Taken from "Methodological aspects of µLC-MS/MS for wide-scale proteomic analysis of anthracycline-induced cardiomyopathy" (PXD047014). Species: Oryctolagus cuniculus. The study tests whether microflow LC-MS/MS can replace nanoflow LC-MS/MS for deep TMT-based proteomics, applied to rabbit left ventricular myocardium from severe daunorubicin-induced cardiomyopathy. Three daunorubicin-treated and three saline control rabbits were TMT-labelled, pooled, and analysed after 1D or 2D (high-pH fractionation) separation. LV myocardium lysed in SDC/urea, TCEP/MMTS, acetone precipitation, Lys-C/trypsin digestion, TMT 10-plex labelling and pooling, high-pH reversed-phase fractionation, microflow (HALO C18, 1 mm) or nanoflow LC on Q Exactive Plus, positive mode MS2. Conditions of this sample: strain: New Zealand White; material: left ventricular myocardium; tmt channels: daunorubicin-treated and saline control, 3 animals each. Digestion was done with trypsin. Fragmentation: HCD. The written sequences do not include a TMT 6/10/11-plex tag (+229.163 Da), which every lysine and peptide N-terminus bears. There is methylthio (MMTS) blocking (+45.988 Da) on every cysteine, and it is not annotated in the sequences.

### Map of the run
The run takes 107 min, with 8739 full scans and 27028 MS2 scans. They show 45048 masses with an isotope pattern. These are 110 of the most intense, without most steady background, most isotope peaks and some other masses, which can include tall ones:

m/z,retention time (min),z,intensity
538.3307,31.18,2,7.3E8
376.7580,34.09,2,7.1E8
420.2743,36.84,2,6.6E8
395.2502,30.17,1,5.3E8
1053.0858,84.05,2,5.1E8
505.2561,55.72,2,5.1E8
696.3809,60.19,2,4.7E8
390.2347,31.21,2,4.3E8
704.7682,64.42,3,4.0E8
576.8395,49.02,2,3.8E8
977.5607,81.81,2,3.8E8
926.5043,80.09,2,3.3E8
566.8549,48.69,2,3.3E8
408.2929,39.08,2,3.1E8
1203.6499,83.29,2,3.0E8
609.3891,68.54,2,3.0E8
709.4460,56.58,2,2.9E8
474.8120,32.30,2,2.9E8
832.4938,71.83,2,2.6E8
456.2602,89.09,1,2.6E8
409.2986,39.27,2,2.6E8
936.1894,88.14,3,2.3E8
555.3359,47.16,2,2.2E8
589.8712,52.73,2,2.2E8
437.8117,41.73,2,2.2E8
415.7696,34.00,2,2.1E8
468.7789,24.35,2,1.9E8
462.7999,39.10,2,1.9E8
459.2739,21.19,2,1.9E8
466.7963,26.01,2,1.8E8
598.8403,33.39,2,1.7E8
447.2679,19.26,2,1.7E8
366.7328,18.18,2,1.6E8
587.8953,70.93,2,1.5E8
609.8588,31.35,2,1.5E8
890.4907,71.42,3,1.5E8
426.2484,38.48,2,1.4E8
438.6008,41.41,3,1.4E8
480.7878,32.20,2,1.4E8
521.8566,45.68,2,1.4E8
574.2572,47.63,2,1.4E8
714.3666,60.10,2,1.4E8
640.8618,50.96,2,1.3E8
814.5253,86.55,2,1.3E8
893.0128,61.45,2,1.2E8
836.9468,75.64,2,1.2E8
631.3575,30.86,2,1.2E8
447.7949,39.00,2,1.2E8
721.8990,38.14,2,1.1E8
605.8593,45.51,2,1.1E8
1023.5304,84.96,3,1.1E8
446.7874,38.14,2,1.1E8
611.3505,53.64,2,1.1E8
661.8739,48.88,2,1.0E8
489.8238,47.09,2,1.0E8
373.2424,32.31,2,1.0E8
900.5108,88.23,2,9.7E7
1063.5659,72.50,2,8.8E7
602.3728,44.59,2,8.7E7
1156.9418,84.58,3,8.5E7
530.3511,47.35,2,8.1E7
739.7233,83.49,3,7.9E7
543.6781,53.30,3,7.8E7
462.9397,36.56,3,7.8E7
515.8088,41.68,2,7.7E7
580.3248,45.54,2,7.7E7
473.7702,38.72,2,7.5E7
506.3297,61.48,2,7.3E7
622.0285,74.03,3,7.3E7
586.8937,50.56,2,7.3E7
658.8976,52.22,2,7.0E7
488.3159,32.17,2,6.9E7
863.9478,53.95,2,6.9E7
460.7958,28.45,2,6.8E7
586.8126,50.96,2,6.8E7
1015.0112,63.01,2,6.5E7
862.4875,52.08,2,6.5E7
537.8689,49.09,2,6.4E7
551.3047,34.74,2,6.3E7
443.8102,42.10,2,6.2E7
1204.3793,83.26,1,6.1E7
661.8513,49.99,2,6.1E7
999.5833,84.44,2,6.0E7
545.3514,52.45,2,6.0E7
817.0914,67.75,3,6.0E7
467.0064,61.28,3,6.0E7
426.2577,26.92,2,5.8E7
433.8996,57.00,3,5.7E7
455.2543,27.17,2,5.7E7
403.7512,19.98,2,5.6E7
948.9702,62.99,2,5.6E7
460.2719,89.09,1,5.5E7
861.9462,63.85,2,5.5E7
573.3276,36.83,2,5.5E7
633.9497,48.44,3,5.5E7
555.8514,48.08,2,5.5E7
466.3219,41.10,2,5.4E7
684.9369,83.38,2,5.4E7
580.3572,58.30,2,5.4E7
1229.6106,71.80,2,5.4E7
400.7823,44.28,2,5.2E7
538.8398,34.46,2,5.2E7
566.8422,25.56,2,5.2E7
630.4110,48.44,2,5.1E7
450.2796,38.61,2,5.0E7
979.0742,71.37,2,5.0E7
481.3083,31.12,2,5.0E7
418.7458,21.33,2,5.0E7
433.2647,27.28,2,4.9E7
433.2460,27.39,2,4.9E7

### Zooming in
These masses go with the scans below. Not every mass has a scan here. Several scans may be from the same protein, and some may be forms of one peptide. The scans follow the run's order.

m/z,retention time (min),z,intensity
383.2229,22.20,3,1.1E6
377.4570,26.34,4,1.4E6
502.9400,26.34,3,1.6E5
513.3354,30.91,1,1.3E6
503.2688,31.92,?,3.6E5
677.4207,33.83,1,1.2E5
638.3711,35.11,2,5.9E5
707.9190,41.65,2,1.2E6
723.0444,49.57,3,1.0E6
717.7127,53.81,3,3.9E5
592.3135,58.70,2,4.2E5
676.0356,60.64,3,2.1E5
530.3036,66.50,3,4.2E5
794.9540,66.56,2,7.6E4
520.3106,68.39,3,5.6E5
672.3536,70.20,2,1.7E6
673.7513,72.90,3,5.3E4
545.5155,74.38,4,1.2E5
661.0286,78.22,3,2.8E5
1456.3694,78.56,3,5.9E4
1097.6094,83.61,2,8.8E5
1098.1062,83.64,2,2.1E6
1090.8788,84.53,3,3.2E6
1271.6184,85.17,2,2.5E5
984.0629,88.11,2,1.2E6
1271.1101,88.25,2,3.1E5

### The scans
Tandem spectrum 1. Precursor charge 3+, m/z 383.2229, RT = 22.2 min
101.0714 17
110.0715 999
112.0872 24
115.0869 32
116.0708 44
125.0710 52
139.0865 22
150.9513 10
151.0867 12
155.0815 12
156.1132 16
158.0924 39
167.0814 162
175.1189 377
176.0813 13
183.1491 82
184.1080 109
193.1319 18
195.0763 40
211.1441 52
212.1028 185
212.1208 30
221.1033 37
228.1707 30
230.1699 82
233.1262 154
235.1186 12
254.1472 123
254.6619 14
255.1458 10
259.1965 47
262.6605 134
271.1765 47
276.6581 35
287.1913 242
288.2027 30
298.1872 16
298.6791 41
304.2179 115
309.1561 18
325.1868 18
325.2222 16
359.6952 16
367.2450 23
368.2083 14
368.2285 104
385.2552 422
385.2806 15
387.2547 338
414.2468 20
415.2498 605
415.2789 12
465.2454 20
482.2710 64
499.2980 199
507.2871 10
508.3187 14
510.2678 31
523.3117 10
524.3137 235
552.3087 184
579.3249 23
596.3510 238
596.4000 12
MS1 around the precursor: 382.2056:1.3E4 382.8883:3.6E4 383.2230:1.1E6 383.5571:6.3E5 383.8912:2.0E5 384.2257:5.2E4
Marked peaks:
y1: 175.1189
y2: 288.2027
y3: 385.2552
y3^2: 193.1319
y4: 499.2980
y5: 596.3510
y5^2: 298.6791
b1: 287.1913
b2: 415.2498
b3: 552.3087
b3^2: 276.6581
b4^2: 325.1868
y1-NH3: 158.0924
y2-NH3: 271.1765
y3-H2O: 367.2450
y3-NH3: 368.2285
y4-NH3: 482.2710
y5-NH3: 579.3249
a1: 259.1965
a2: 387.2547
a3: 524.3137
int PL-CO: 183.1491
int PN-CO: 184.1080
int PL: 211.1441
int PN: 212.1028
int HP: 235.1186
int PNP: 309.1561
immonium Q: 101.0714
immonium H: 110.0715
immonium R-NH3: 112.0872
intact tag: 230.1699
Leading candidate: GQHPNPLR (prob. 99%)
From: Platelet-activating factor acetylhydrolase IB subunit alpha1 (PAFAH1B3, G1SR28)

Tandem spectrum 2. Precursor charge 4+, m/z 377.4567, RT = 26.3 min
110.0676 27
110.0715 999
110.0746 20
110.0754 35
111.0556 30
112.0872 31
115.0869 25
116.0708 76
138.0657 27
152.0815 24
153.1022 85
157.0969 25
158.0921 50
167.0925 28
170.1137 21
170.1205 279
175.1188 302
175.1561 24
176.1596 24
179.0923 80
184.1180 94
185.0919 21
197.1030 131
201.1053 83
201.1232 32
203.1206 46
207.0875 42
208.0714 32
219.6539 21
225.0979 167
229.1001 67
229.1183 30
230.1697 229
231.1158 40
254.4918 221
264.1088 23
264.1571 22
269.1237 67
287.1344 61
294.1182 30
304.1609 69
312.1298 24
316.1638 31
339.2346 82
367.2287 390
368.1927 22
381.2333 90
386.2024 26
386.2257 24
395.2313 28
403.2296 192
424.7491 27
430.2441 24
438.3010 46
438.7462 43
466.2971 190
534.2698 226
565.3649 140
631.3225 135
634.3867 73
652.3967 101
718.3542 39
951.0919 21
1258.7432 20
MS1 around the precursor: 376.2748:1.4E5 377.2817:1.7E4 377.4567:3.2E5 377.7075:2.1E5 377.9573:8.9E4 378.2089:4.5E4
Marked peaks:
y1: 175.1188
y2: 304.1609
y3: 403.2296
y4: 534.2698
y5: 631.3225
y5^2: 316.1638
y6: 718.3542
b1: 367.2287
b1^2: 184.1180
b2: 466.2971
b3: 565.3649
b4: 652.3967
b5^2: 395.2313
b6^2: 438.7462
y1-NH3: 158.0921
y2-NH3: 287.1344
y3-NH3: 386.2024
b4-H2O: 634.3867
b5-H2O^2: 386.2257
a1: 339.2346
a2: 438.3010
int SP-CO: 157.0969
int SP: 185.0919
int SH-CO: 197.1030
int PM-CO: 201.1053
int VE-CO: 201.1232
int MV-CO: 203.1206
int SH-H2O: 207.0875
int SH: 225.0979
int PM: 229.1001
int VE: 229.1183
int MV: 231.1158
int SHS-H2O: 294.1182
int SHS: 312.1298
immonium H: 110.0715
immonium R-NH3: 112.0872
intact tag: 230.1697
Leading candidate: HVVSHSPMVER (prob. 99%)
From: Synaptopodin (SYNPO, G1SWW4)

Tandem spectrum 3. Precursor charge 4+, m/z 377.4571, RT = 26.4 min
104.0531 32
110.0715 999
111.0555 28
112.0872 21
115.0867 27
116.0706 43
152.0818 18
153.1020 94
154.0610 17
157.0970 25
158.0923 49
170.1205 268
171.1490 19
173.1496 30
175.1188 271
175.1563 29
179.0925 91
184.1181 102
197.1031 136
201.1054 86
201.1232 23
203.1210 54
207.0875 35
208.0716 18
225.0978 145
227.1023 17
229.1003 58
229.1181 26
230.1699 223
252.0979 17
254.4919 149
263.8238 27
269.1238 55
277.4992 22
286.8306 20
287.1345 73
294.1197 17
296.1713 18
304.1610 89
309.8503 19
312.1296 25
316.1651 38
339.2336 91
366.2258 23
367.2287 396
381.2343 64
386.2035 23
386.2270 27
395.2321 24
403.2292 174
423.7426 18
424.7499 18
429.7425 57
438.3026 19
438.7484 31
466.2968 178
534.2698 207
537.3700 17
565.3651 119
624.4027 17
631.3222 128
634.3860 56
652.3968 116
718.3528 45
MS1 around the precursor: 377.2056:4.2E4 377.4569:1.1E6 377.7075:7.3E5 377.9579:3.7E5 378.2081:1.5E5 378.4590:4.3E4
The same precursor as scan 2 and at about the same time. Shared peaks include that scan's b6^2, y1, y2, y3, y4, y5, y5^2 and y6.
Marked peaks:
y1: 175.1188
y2: 304.1610
y3: 403.2292
y4: 534.2698
y5: 631.3222
y5^2: 316.1651
y6: 718.3528
b1: 367.2287
b1^2: 184.1181
b2: 466.2968
b3: 565.3651
b4: 652.3968
b5^2: 395.2321
b5^3: 263.8238
b6^2: 438.7484
y1-NH3: 158.0923
y2-NH3: 287.1345
y3-NH3: 386.2035
b4-H2O: 634.3860
b5-H2O^2: 386.2270
b6-H2O^2: 429.7425
a1: 339.2336
a2: 438.3026
a3: 537.3700
a4: 624.4027
int SH-CO: 197.1031
int PM-CO: 201.1054
int VE-CO: 201.1232
int SH-H2O: 207.0875
int SH: 225.0978
int PM: 229.1003
int VE: 229.1181
int SHS-H2O: 294.1197
int SHS: 312.1296
immonium M: 104.0531
immonium H: 110.0715
immonium R-NH3: 112.0872
intact tag: 230.1699
Leading candidate: HVVSHSPMVER (prob. 99%)
From: Synaptopodin (SYNPO, G1SWW4)

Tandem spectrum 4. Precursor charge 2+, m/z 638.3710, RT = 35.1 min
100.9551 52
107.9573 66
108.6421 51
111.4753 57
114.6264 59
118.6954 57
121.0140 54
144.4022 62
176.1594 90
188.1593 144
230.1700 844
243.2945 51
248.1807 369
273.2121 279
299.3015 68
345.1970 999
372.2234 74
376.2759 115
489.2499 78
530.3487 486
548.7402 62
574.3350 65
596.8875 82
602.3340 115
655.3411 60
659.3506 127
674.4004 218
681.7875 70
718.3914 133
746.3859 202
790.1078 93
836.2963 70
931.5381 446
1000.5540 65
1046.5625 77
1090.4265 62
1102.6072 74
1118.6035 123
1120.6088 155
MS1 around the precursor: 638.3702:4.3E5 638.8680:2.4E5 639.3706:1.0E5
Marked peaks:
y1: 376.2759
y3: 530.3487
y5: 674.4004
y8: 931.5381
b1: 345.1970
b3: 489.2499
b4: 602.3340
b5: 659.3506
b6: 746.3859
a4: 574.3350
a6: 718.3914
intact tag: 230.1700
Leading candidate: N[+0.9840]GSLGSPGK (prob. 99%)
From: Nuclear migration protein nudC (NUDC, G1SQY8)

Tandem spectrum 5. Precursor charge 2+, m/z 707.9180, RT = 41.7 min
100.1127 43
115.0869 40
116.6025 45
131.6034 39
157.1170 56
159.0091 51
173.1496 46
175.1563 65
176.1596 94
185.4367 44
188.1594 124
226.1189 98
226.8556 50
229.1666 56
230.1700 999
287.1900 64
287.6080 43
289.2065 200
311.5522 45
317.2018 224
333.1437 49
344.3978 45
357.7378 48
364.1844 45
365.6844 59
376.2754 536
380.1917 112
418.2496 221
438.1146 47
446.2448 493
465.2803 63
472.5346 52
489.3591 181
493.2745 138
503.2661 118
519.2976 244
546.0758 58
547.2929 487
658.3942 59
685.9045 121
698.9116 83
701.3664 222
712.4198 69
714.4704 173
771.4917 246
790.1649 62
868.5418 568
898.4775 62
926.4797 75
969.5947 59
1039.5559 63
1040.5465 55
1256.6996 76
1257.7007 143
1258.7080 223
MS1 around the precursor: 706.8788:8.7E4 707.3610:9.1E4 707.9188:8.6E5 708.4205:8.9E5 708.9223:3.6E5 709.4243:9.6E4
Marked peaks:
y1: 376.2754
y2: 489.3591
y4: 714.4704
y4^2: 357.7378
y5: 771.4917
y6: 868.5418
y7: 969.5947
b1: 317.2018
b2: 446.2448
b3: 547.2929
b5: 701.3664
b7: 926.4797
b8: 1039.5559
a1: 289.2065
a2: 418.2496
a3: 519.2976
a7: 898.4775
prec-H2O^2: 698.9116
int PQ: 226.1189
int PGPQ: 380.1917
int PGPQI: 493.2745
intact tag: 230.1700
Leading candidate: SETPGPQIK (prob. 99%)
From: Nuclear migration protein nudC (NUDC, G1SQY8)

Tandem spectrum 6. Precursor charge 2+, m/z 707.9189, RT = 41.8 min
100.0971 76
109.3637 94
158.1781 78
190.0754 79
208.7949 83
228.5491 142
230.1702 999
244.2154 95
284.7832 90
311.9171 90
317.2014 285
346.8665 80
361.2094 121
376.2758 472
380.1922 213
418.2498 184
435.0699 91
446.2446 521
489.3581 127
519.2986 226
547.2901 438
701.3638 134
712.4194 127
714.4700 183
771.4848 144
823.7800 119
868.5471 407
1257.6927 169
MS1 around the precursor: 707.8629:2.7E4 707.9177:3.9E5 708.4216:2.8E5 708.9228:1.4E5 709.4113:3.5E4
The same precursor as scan 5 and at about the same time. Recurring here: that scan's b2, b3, b5, y1, y2, y4, y5 and y6.
Marked peaks:
y1: 376.2758
y2: 489.3581
y4: 714.4700
y5: 771.4848
y6: 868.5471
b1: 317.2014
b2: 446.2446
b3: 547.2901
b5: 701.3638
a2: 418.2498
a3: 519.2986
int PGPQ: 380.1922
intact tag: 230.1702
Leading candidate: SETPGPQIK (prob. 99%)
From: Nuclear migration protein nudC (NUDC, G1SQY8)

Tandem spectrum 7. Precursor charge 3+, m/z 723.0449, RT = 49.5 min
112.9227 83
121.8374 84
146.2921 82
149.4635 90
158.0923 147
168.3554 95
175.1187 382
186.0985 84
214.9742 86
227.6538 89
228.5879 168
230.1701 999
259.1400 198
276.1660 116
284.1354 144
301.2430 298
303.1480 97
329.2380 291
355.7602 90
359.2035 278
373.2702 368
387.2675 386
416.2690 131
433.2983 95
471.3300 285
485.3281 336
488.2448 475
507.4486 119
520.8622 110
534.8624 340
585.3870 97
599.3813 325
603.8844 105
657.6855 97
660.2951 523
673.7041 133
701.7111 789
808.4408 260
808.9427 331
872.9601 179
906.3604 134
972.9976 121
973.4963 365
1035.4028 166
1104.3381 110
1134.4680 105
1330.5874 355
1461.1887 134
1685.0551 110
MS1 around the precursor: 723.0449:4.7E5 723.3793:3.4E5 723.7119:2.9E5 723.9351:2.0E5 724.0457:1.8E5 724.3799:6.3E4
Marked peaks:
y1: 175.1187
y2: 276.1660
b1: 329.2380
b2: 416.2690
b3^2: 387.2675
b5^2: 485.3281
b6^2: 534.8624
b7^2: 599.3813
b11^2: 808.4408
b12^2: 872.9601
y1-NH3: 158.0923
y2-NH3: 259.1400
y3-CH4SO: 359.2035
y4-CH4SO: 488.2448
y6-CH4SO: 660.2951
y8-CH4SO: 906.3604
y9-CH4SO: 1035.4028
y10-CH4SO: 1134.4680
y12-CH4SO: 1330.5874
a1: 301.2430
prec-CH4SO^3: 701.7111
intact tag: 230.1701
b11^2 isotope: 808.9427
Leading candidate: VSKPVVEMDGDEM[+15.9949]TR (prob. 75%); VSKPVVEM[+15.9949]DGDEMTR (prob. 25%)
These differ only in where the modification sits.
From: Isocitrate dehydrogenase [NADP] (IDH2, A0A5F9DQ55)

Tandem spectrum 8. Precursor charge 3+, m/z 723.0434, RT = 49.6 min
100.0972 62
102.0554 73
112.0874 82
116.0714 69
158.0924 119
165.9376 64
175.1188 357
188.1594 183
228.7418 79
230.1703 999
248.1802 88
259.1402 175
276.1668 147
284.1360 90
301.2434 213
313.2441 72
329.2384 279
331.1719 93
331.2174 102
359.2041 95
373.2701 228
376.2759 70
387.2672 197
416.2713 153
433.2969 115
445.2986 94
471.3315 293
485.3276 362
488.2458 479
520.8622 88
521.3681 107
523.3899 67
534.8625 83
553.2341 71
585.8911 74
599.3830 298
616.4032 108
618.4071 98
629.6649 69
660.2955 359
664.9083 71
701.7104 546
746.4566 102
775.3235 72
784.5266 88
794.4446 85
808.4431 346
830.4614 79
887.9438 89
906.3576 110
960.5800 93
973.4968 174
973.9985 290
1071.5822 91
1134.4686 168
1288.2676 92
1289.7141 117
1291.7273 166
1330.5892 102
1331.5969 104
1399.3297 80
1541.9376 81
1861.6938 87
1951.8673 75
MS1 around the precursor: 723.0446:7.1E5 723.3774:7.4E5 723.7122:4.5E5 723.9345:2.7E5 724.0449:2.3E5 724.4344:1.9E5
Marked peaks:
y1: 175.1188
y2: 276.1668
b1: 329.2384
b2: 416.2713
b3^2: 387.2672
b5^2: 485.3276
b6^2: 534.8625
b7^2: 599.3830
b8^2: 664.9083
b11^2: 808.4431
y1-NH3: 158.0924
y2-NH3: 259.1402
y3-CH4SO: 359.2041
y4-CH4SO: 488.2458
y6-CH4SO: 660.2955
y7-CH4SO: 775.3235
y8-CH4SO: 906.3576
y10-CH4SO: 1134.4686
y12-CH4SO: 1330.5892
a1: 301.2434
prec-CH4SO^3: 701.7104
immonium E: 102.0554
immonium R-NH3: 112.0874
intact tag: 230.1703
y12-CH4SO isotope: 1331.5969
Leading candidate: VSKPVVEMDGDEM[+15.9949]TR (prob. 85%); VSKPVVEM[+15.9949]DGDEMTR (prob. 15%)
These differ only in where the modification sits.
From: Isocitrate dehydrogenase [NADP] (IDH2, A0A5F9DQ55)

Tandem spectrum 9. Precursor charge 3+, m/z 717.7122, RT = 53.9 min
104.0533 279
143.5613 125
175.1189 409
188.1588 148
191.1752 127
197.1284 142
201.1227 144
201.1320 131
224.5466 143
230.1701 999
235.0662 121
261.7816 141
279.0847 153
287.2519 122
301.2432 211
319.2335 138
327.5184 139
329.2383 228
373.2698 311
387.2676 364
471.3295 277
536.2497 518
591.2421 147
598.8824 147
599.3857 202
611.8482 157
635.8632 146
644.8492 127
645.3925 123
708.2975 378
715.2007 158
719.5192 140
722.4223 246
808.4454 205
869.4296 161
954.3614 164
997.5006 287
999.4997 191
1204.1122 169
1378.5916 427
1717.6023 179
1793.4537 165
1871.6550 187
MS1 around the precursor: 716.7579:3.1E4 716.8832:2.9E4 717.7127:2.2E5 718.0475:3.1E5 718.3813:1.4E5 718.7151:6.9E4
Against scan 8, this peptide measures about 15.99 Da lighter. The peaks in common include scan 8's b1, b3^2, b7^2, b11^2 and y1.
Marked peaks:
y1: 175.1189
y4: 536.2497
y6: 708.2975
y8: 954.3614
y12: 1378.5916
b1: 329.2383
b3^2: 387.2676
b7^2: 599.3857
b9^2: 722.4223
b11^2: 808.4454
a1: 301.2432
immonium M: 104.0533
intact tag: 230.1701
Leading candidate: VSKPVVEMDGDEMTR (prob. 90%)
From: Isocitrate dehydrogenase [NADP] (IDH2, A0A5F9DQ55)

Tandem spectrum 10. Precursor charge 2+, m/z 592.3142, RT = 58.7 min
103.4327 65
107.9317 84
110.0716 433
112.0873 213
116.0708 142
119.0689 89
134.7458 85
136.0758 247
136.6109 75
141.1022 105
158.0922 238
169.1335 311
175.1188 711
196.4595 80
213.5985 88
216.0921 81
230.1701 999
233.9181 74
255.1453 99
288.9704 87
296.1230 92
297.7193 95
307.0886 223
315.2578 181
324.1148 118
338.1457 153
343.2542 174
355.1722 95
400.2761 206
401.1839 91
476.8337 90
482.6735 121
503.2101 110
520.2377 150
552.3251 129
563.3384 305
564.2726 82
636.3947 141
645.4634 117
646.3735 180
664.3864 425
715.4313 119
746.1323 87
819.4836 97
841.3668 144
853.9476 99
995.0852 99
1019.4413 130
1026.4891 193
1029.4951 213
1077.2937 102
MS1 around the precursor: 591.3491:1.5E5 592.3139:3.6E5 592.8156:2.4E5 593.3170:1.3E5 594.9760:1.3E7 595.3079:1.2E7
Marked peaks:
y1: 175.1188
y2: 324.1148
y4: 520.2377
y7: 841.3668
b1: 343.2542
b2: 400.2761
b3: 563.3384
b4: 664.3864
y1-NH3: 158.0922
y2-NH3: 307.0886
y4-NH3: 503.2101
b4-H2O: 646.3735
a1: 315.2578
a4: 636.3947
immonium R-NH3: 112.0873
immonium Y: 136.0758
intact tag: 230.1701
Leading candidate: LGYTPVCR (prob. 99%)
From: Platelet-activating factor acetylhydrolase IB subunit alpha1 (PAFAH1B3, G1SR28)

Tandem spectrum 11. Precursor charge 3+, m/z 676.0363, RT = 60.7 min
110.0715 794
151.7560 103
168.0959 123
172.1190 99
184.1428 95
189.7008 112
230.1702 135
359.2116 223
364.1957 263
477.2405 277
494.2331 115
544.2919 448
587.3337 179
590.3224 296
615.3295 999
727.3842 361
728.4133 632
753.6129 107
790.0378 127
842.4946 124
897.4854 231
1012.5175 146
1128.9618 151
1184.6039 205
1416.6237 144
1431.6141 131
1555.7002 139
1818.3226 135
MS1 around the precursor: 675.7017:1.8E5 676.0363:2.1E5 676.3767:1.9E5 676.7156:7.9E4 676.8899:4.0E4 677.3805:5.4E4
Marked peaks:
y4: 477.2405
y5: 590.3224
y6: 727.3842
y6^2: 364.1957
y8: 897.4854
y9: 1012.5175
y11: 1184.6039
b1: 359.2116
b3: 544.2919
b4: 615.3295
b5: 728.4133
a4: 587.3337
immonium H: 110.0715
intact tag: 230.1702
Leading candidate: ENAALLTAN[+0.9840]GLHLSQSR isolated at M+1 (prob. 90%)
From: Synaptopodin (SYNPO, G1SWW4)

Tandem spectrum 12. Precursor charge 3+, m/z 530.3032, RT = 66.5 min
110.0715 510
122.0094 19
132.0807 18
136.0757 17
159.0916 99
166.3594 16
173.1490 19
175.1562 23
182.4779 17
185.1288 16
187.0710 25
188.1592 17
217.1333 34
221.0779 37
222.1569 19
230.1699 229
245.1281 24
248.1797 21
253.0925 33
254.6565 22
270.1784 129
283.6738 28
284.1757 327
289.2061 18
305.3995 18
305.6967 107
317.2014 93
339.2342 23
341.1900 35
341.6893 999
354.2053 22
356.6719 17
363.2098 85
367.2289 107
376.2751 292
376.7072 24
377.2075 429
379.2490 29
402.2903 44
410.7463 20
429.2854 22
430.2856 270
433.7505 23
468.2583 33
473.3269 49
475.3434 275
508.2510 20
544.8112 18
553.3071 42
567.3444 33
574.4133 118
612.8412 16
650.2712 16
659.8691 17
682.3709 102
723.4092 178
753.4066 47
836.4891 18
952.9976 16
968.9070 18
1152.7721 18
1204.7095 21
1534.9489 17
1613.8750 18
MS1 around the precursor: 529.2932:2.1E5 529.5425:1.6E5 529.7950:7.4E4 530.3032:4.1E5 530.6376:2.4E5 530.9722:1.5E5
Marked peaks:
y1: 376.2751
y2: 475.3434
y3: 574.4133
y4: 723.4092
y5: 836.4891
b1: 317.2014
b2: 430.2856
b3: 567.3444
b3^2: 284.1757
b4: 682.3709
b4^2: 341.6893
b5: 753.4066
b5^2: 377.2075
b6^2: 433.7505
b7^2: 508.2510
a1: 289.2061
a2: 402.2903
int AL: 185.1288
int DA: 187.0710
int HD: 253.0925
immonium H: 110.0715
intact tag: 230.1699
Leading candidate: SLHDALCVVK (prob. 99%)
From: T-complex protein 1 subunit alpha (B2ZDY6)

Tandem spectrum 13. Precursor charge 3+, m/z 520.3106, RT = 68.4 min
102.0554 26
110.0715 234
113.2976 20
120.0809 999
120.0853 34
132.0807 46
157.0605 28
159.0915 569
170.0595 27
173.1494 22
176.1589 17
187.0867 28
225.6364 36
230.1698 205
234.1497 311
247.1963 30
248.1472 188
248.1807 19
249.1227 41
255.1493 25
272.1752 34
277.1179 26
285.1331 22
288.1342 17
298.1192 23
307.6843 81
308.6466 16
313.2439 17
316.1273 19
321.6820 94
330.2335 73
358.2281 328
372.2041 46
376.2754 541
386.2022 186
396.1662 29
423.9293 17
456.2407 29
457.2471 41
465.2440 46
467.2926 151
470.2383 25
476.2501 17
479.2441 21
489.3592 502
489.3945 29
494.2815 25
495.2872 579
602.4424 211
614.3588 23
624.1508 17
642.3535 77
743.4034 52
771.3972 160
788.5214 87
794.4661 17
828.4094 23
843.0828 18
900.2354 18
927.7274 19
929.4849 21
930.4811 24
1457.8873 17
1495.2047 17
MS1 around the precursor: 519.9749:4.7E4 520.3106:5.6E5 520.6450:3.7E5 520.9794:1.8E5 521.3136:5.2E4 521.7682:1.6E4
Marked peaks:
y1: 376.2754
y2: 489.3592
y3: 602.4424
y4: 788.5214
b1: 358.2281
b2: 495.2872
b2^2: 248.1472
b3: 642.3535
b3^2: 321.6820
b4: 771.3972
b4^2: 386.2022
b5^2: 479.2441
b5-H2O^2: 470.2383
a1: 330.2335
a2: 467.2926
a3: 614.3588
a4: 743.4034
int FE-CO: 249.1227
int FE: 277.1179
int HF: 285.1331
int EW-CO: 288.1342
int EW-H2O: 298.1192
int EW: 316.1273
immonium E: 102.0554
immonium H: 110.0715
immonium F: 120.0809
immonium W: 159.0915
intact tag: 230.1698
Leading candidate: QHFEWLIK (prob. 99%)
From: Prolyl endopeptidase (PREP, A0A5F9D2C7)

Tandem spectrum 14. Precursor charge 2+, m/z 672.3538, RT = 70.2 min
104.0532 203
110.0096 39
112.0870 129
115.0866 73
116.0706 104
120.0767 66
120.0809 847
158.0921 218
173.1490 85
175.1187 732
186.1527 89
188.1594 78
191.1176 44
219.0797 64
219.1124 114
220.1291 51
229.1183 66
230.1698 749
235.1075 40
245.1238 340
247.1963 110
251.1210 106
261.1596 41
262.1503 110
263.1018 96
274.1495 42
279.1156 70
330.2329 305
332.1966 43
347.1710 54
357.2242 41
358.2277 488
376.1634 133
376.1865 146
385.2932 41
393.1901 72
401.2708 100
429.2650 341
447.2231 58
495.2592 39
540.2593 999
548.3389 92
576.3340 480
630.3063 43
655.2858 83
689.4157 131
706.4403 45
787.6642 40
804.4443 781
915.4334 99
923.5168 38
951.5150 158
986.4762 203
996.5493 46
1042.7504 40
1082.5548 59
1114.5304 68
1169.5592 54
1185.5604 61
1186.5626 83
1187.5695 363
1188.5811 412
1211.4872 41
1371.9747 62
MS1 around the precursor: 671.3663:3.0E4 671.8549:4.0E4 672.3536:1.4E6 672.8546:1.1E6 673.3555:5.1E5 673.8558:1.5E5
Marked peaks:
y1: 175.1187
y2: 262.1503
y3: 393.1901
y4: 540.2593
y5: 655.2858
y7: 915.4334
y8: 986.4762
b1: 358.2277
b2: 429.2650
b3: 576.3340
b4: 689.4157
b5: 804.4443
b6: 951.5150
b7: 1082.5548
y1-NH3: 158.0921
y2-NH3: 245.1238
y3-NH3: 376.1634
a1: 330.2329
a2: 401.2708
a3: 548.3389
a6: 923.5168
int AF-CO: 191.1176
int MS: 219.0797
int AF: 219.1124
int ID: 229.1183
int DF-CO: 235.1075
int FM-CO: 251.1210
int FI: 261.1596
int DF: 263.1018
int FM: 279.1156
int AFI: 332.1966
int FID: 376.1865
int AFID: 447.2231
immonium M: 104.0532
immonium R-NH3: 112.0870
immonium F: 120.0809
intact tag: 230.1698
Leading candidate: QAFIDFMSR (prob. 99%)
From: Actinin alpha 1 (ACTN1, A0A5F9DRU0)

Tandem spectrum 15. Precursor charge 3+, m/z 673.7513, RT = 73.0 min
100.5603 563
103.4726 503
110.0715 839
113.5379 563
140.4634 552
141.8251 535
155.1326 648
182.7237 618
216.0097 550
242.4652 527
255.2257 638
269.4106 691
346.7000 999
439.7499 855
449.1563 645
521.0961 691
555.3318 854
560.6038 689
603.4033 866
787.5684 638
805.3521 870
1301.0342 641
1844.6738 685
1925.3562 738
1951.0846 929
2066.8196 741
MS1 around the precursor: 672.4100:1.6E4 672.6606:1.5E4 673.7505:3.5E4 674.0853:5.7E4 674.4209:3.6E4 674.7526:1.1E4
Marked peaks:
y3: 603.4033
b3: 555.3318
b4^2: 346.7000
b6^2: 439.7499
immonium H: 110.0715
Leading candidate: LPDHVSIQVVVVQK (prob. 90%)
From: Parvin alpha (PARVA, G1T4Q8)

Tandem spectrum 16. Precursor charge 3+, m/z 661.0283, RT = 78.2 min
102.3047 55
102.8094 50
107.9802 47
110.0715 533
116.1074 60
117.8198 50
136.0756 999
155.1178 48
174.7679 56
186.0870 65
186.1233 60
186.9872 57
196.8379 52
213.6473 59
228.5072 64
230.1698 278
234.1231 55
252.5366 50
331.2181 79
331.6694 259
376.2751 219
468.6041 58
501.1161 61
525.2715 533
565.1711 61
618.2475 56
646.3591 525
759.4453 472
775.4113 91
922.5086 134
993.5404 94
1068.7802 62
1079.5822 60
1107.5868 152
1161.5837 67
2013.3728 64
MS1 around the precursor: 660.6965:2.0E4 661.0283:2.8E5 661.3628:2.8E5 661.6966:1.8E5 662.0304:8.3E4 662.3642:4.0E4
Marked peaks:
y1: 376.2751
y2: 525.2715
y3^2: 331.6694
y4: 775.4113
b1: 331.2181
b4: 646.3591
b5: 759.4453
b6: 922.5086
b7: 993.5404
b8: 1107.5868
int AN: 186.0870
immonium H: 110.0715
immonium Y: 136.0756
intact tag: 230.1698
Leading candidate: TSLDLYANVIHCK (prob. 99%)
From: Isocitrate dehydrogenase (NAD(+)) 3 non-catalytic subunit gamma (IDH3G, A0A5F9CYA2)

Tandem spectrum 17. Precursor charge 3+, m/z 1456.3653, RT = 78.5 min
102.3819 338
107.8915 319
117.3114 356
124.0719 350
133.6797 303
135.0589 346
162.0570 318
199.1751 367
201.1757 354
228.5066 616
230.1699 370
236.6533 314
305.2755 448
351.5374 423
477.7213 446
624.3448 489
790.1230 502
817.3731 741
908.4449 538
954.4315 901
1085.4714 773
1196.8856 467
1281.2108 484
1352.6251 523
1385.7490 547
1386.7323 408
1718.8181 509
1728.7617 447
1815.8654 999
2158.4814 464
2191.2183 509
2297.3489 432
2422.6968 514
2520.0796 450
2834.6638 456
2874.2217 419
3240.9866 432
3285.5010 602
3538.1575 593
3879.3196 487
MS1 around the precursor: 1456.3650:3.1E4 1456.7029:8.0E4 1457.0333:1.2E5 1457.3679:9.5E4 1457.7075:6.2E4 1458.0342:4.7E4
Marked peaks:
y6: 624.3448
y14: 1385.7490
y17: 1718.8181
y18: 1815.8654
y18^2: 908.4449
b5: 817.3731
b6: 954.4315
b6^2: 477.7213
b7: 1085.4714
b10: 1352.6251
intact tag: 230.1699
Leading candidate: EEEEAHMPAVSPQSVATAAQQMPPCSPPPAATNLPAPPSR (prob. 60%); other (prob. 40%)
From: Popeye domain cAMP effector 2 (POPDC2, G1SXD2), if the peptide is right

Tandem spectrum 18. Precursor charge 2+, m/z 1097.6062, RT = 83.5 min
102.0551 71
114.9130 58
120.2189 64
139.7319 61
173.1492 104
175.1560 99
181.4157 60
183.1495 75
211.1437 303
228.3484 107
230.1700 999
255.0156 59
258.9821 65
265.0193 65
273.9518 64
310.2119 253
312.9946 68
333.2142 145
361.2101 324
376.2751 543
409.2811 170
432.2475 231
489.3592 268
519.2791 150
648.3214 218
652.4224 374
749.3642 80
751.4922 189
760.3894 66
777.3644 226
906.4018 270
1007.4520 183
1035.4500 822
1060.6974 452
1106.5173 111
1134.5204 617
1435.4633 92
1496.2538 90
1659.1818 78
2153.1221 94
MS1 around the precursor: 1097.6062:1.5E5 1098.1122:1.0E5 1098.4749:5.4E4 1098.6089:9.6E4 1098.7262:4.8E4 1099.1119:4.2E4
Marked peaks:
y1: 376.2751
y2: 489.3592
y3: 652.4224
y4: 751.4922
y7: 1060.6974
b1: 361.2101
b2: 432.2475
b3: 519.2791
b4: 648.3214
b5: 777.3644
b6: 906.4018
b7: 1035.4500
b8: 1134.5204
a1: 333.2142
a5: 749.3642
a7: 1007.4520
a8: 1106.5173
int PL-CO: 183.1495
int PL: 211.1437
int VPL: 310.2119
int VPLV: 409.2811
immonium E: 102.0551
intact tag: 230.1700
Leading candidate: MASEEEEVPLVVYLK (prob. 99%)
From: Synaptopodin (SYNPO, G1SWW4)

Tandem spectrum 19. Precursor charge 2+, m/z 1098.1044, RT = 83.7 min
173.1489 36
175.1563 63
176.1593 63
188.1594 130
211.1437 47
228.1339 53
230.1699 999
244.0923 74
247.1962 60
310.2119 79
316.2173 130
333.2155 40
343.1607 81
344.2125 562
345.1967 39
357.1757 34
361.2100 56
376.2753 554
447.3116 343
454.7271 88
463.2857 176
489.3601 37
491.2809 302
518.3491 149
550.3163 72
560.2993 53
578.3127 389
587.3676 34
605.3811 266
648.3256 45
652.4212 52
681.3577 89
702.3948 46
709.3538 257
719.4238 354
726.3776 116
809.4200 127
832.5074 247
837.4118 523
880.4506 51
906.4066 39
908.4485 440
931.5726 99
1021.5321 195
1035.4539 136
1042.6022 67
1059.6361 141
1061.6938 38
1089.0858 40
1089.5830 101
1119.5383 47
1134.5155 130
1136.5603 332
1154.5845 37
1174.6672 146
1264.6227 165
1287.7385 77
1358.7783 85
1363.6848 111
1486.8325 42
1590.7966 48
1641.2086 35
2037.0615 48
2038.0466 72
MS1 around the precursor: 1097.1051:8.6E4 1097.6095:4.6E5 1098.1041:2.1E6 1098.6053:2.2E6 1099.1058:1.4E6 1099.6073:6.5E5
Marked peaks:
y1: 376.2753
y2: 489.3601
y3: 652.4212
b1: 361.2100
b4: 648.3256
b6: 906.4066
b7: 1035.4539
b8: 1134.5155
a1: 333.2155
a3: 491.2809
prec-NH3^2: 1089.0858
intact tag: 230.1699
prec-NH3^2 isotope: 1089.5830
Leading candidate: MASEEEEVPLVVYLK isolated at M+1 (prob. 70%); other (prob. 30%)
From: Synaptopodin (SYNPO, G1SWW4), if the peptide is right

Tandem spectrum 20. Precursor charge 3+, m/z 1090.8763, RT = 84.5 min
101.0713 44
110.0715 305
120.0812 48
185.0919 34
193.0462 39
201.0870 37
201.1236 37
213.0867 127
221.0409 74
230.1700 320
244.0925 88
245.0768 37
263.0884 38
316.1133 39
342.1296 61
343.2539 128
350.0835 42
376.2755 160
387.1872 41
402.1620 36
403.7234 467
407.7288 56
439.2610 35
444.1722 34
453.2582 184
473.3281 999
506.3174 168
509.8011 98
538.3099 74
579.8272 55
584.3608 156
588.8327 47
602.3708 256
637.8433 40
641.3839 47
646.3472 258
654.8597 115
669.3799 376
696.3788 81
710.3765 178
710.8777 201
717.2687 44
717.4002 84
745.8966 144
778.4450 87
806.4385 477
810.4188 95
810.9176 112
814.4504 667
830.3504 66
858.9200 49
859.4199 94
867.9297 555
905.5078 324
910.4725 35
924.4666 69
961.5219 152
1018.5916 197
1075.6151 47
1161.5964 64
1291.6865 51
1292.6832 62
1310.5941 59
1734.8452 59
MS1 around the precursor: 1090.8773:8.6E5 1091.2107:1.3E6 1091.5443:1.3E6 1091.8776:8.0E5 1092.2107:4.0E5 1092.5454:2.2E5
Marked peaks:
y1: 376.2755
y2: 473.3281
y3: 602.3708
y4: 717.4002
y5: 814.4504
y5^2: 407.7288
y6: 961.5219
y8: 1161.5964
y9: 1310.5941
b1: 343.2539
b2: 506.3174
b3: 669.3799
b4: 806.4385
b4^2: 403.7234
b5: 905.5078
b5^2: 453.2582
b6: 1018.5916
b6^2: 509.8011
b7: 1075.6151
b7^2: 538.3099
b8^2: 588.8327
b9: 1291.6865
b9^2: 646.3472
b10^2: 710.3765
b11^2: 745.8966
b12^2: 810.4188
b13: 1734.8452
b13^2: 867.9297
b14^2: 924.4666
y3-H2O: 584.3608
b8-H2O^2: 579.8272
b13-H2O^2: 858.9200
b13-NH3^2: 859.4199
a3: 641.3839
a4: 778.4450
int PD-CO: 185.0919
int CA-CO: 193.0462
int AE: 201.0870
int PD: 213.0867
int CA: 221.0409
int DQ: 244.0925
int ED: 245.0768
int LC: 263.0884
int AED: 316.1133
int PDE: 342.1296
int CAE: 350.0835
int LGTD: 387.1872
int GTDQ: 402.1620
int DQAE: 444.1722
immonium Q: 101.0713
immonium H: 110.0715
immonium F: 120.0812
intact tag: 230.1700
b10^2 isotope: 710.8777
b12^2 isotope: 810.9176
b9 isotope: 1292.6832
Leading candidate: LYYHVLGTDQAEDILCAEFPDEPK (prob. 99%)
From: Prolyl endopeptidase (PREP, A0A5F9D2C7)

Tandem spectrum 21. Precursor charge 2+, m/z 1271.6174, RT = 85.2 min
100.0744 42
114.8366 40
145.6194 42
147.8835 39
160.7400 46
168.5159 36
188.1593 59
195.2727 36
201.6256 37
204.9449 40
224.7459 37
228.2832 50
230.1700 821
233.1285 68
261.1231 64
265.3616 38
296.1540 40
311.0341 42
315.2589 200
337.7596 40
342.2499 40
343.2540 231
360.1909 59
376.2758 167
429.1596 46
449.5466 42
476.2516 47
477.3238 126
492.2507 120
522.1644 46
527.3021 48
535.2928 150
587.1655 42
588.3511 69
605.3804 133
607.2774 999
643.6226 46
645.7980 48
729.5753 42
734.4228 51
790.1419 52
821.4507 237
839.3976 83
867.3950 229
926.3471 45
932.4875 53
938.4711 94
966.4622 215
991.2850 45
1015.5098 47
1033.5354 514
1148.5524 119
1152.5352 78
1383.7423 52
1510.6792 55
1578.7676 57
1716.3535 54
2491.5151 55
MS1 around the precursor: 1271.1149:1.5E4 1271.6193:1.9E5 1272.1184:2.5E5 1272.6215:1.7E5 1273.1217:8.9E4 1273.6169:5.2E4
Marked peaks:
y1: 376.2758
y2: 477.3238
y3: 605.3804
y4: 734.4228
y5: 821.4507
y7: 1033.5354
y8: 1148.5524
b1: 343.2540
b2: 492.2507
b3: 607.2774
b5: 867.3950
b6: 966.4622
b7: 1152.5352
y3-NH3: 588.3511
a1: 315.2589
a5: 839.3976
a6: 938.4711
int PY-CO: 233.1285
int PY: 261.1231
int PYV: 360.1909
int PDSE: 429.1596
intact tag: 230.1700
Leading candidate: ICDPYVWLEDPDSEQTK (prob. 99%)
From: Prolyl endopeptidase (PREP, A0A5F9D2C7)

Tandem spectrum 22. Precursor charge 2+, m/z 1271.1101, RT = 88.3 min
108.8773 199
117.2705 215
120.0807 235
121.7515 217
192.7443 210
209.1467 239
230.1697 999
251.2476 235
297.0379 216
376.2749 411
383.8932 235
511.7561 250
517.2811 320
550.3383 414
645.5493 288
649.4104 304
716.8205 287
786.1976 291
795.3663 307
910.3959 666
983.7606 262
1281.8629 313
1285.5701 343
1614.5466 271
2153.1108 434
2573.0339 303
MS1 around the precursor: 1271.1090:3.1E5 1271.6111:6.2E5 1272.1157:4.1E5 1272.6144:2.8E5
Marked peaks:
y1: 376.2749
y3: 550.3383
y4: 649.4104
b3: 517.2811
b5: 795.3663
b6: 910.3959
b9: 1285.5701
immonium F: 120.0807
intact tag: 230.1697
Leading candidate: GTEYDDFLDEFMEAVSSK (prob. 90%)
From: Malic enzyme (ME1, G1T013)

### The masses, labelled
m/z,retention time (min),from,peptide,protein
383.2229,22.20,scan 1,GQHPNPLR,PAFAH1B3
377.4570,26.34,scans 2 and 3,HVVSHSPMVER,SYNPO
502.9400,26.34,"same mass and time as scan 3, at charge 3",HVVSHSPMVER,SYNPO
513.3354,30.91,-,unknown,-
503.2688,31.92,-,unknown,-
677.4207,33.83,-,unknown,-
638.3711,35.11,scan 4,N[+0.9840]GSLGSPGK,NUDC
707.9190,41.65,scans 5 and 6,SETPGPQIK,NUDC
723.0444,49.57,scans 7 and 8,VSKPVVEMDGDEM[+15.9949]TR (site uncertain),IDH2
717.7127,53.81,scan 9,VSKPVVEMDGDEMTR,IDH2
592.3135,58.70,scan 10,LGYTPVCR,PAFAH1B3
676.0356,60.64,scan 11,ENAALLTAN[+0.9840]GLHLSQSR isolated at M+1,SYNPO
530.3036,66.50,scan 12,SLHDALCVVK,T-complex protein 1 subunit alpha (B2ZDY6)
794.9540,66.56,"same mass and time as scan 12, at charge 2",SLHDALCVVK,T-complex protein 1 subunit alpha (B2ZDY6)
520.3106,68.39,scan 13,QHFEWLIK,PREP
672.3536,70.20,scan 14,QAFIDFMSR,ACTN1
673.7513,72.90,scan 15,LPDHVSIQVVVVQK,PARVA
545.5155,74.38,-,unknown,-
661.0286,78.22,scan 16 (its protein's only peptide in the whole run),TSLDLYANVIHCK,IDH3G (rests on one peptide)
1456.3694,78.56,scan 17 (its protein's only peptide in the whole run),EEEEAHMPAVSPQSVATAAQQMPPCSPPPAATNLPAPPSR (uncertain),"POPDC2, if the peptide is right (rests on one peptide)"
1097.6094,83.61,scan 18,MASEEEEVPLVVYLK,SYNPO
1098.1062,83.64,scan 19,MASEEEEVPLVVYLK isolated at M+1 (uncertain),"SYNPO, if the peptide is right"
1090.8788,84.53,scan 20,LYYHVLGTDQAEDILCAEFPDEPK,PREP
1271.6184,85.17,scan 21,ICDPYVWLEDPDSEQTK,PREP
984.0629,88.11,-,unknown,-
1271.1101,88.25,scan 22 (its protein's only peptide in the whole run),GTEYDDFLDEFMEAVSSK,ME1 (rests on one peptide)

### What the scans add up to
- Scans 1 and 10: 2 peptides of Platelet-activating factor acetylhydrolase IB subunit alpha1 (PAFAH1B3, G1SR28). These scans cover residues 142-149 and 199-206 of its 231 residues.
- Scans 2, 3, 11 and 18: 3 peptides of Synaptopodin (SYNPO, G1SWW4). These scans cover residues 246-277 and 518-528 of its 1128 residues. Scan 19 may belong here too.
- Scans 4, 5 and 6: 2 peptides of Nuclear migration protein nudC (NUDC, G1SQY8). These scans cover residues 97-105 and 134-142 of its 332 residues.
- Scans 13, 20 and 21: 3 peptides of Prolyl endopeptidase (PREP, A0A5F9D2C7). These scans cover residues 119-135, 305-328 and 701-708 of its 805 residues.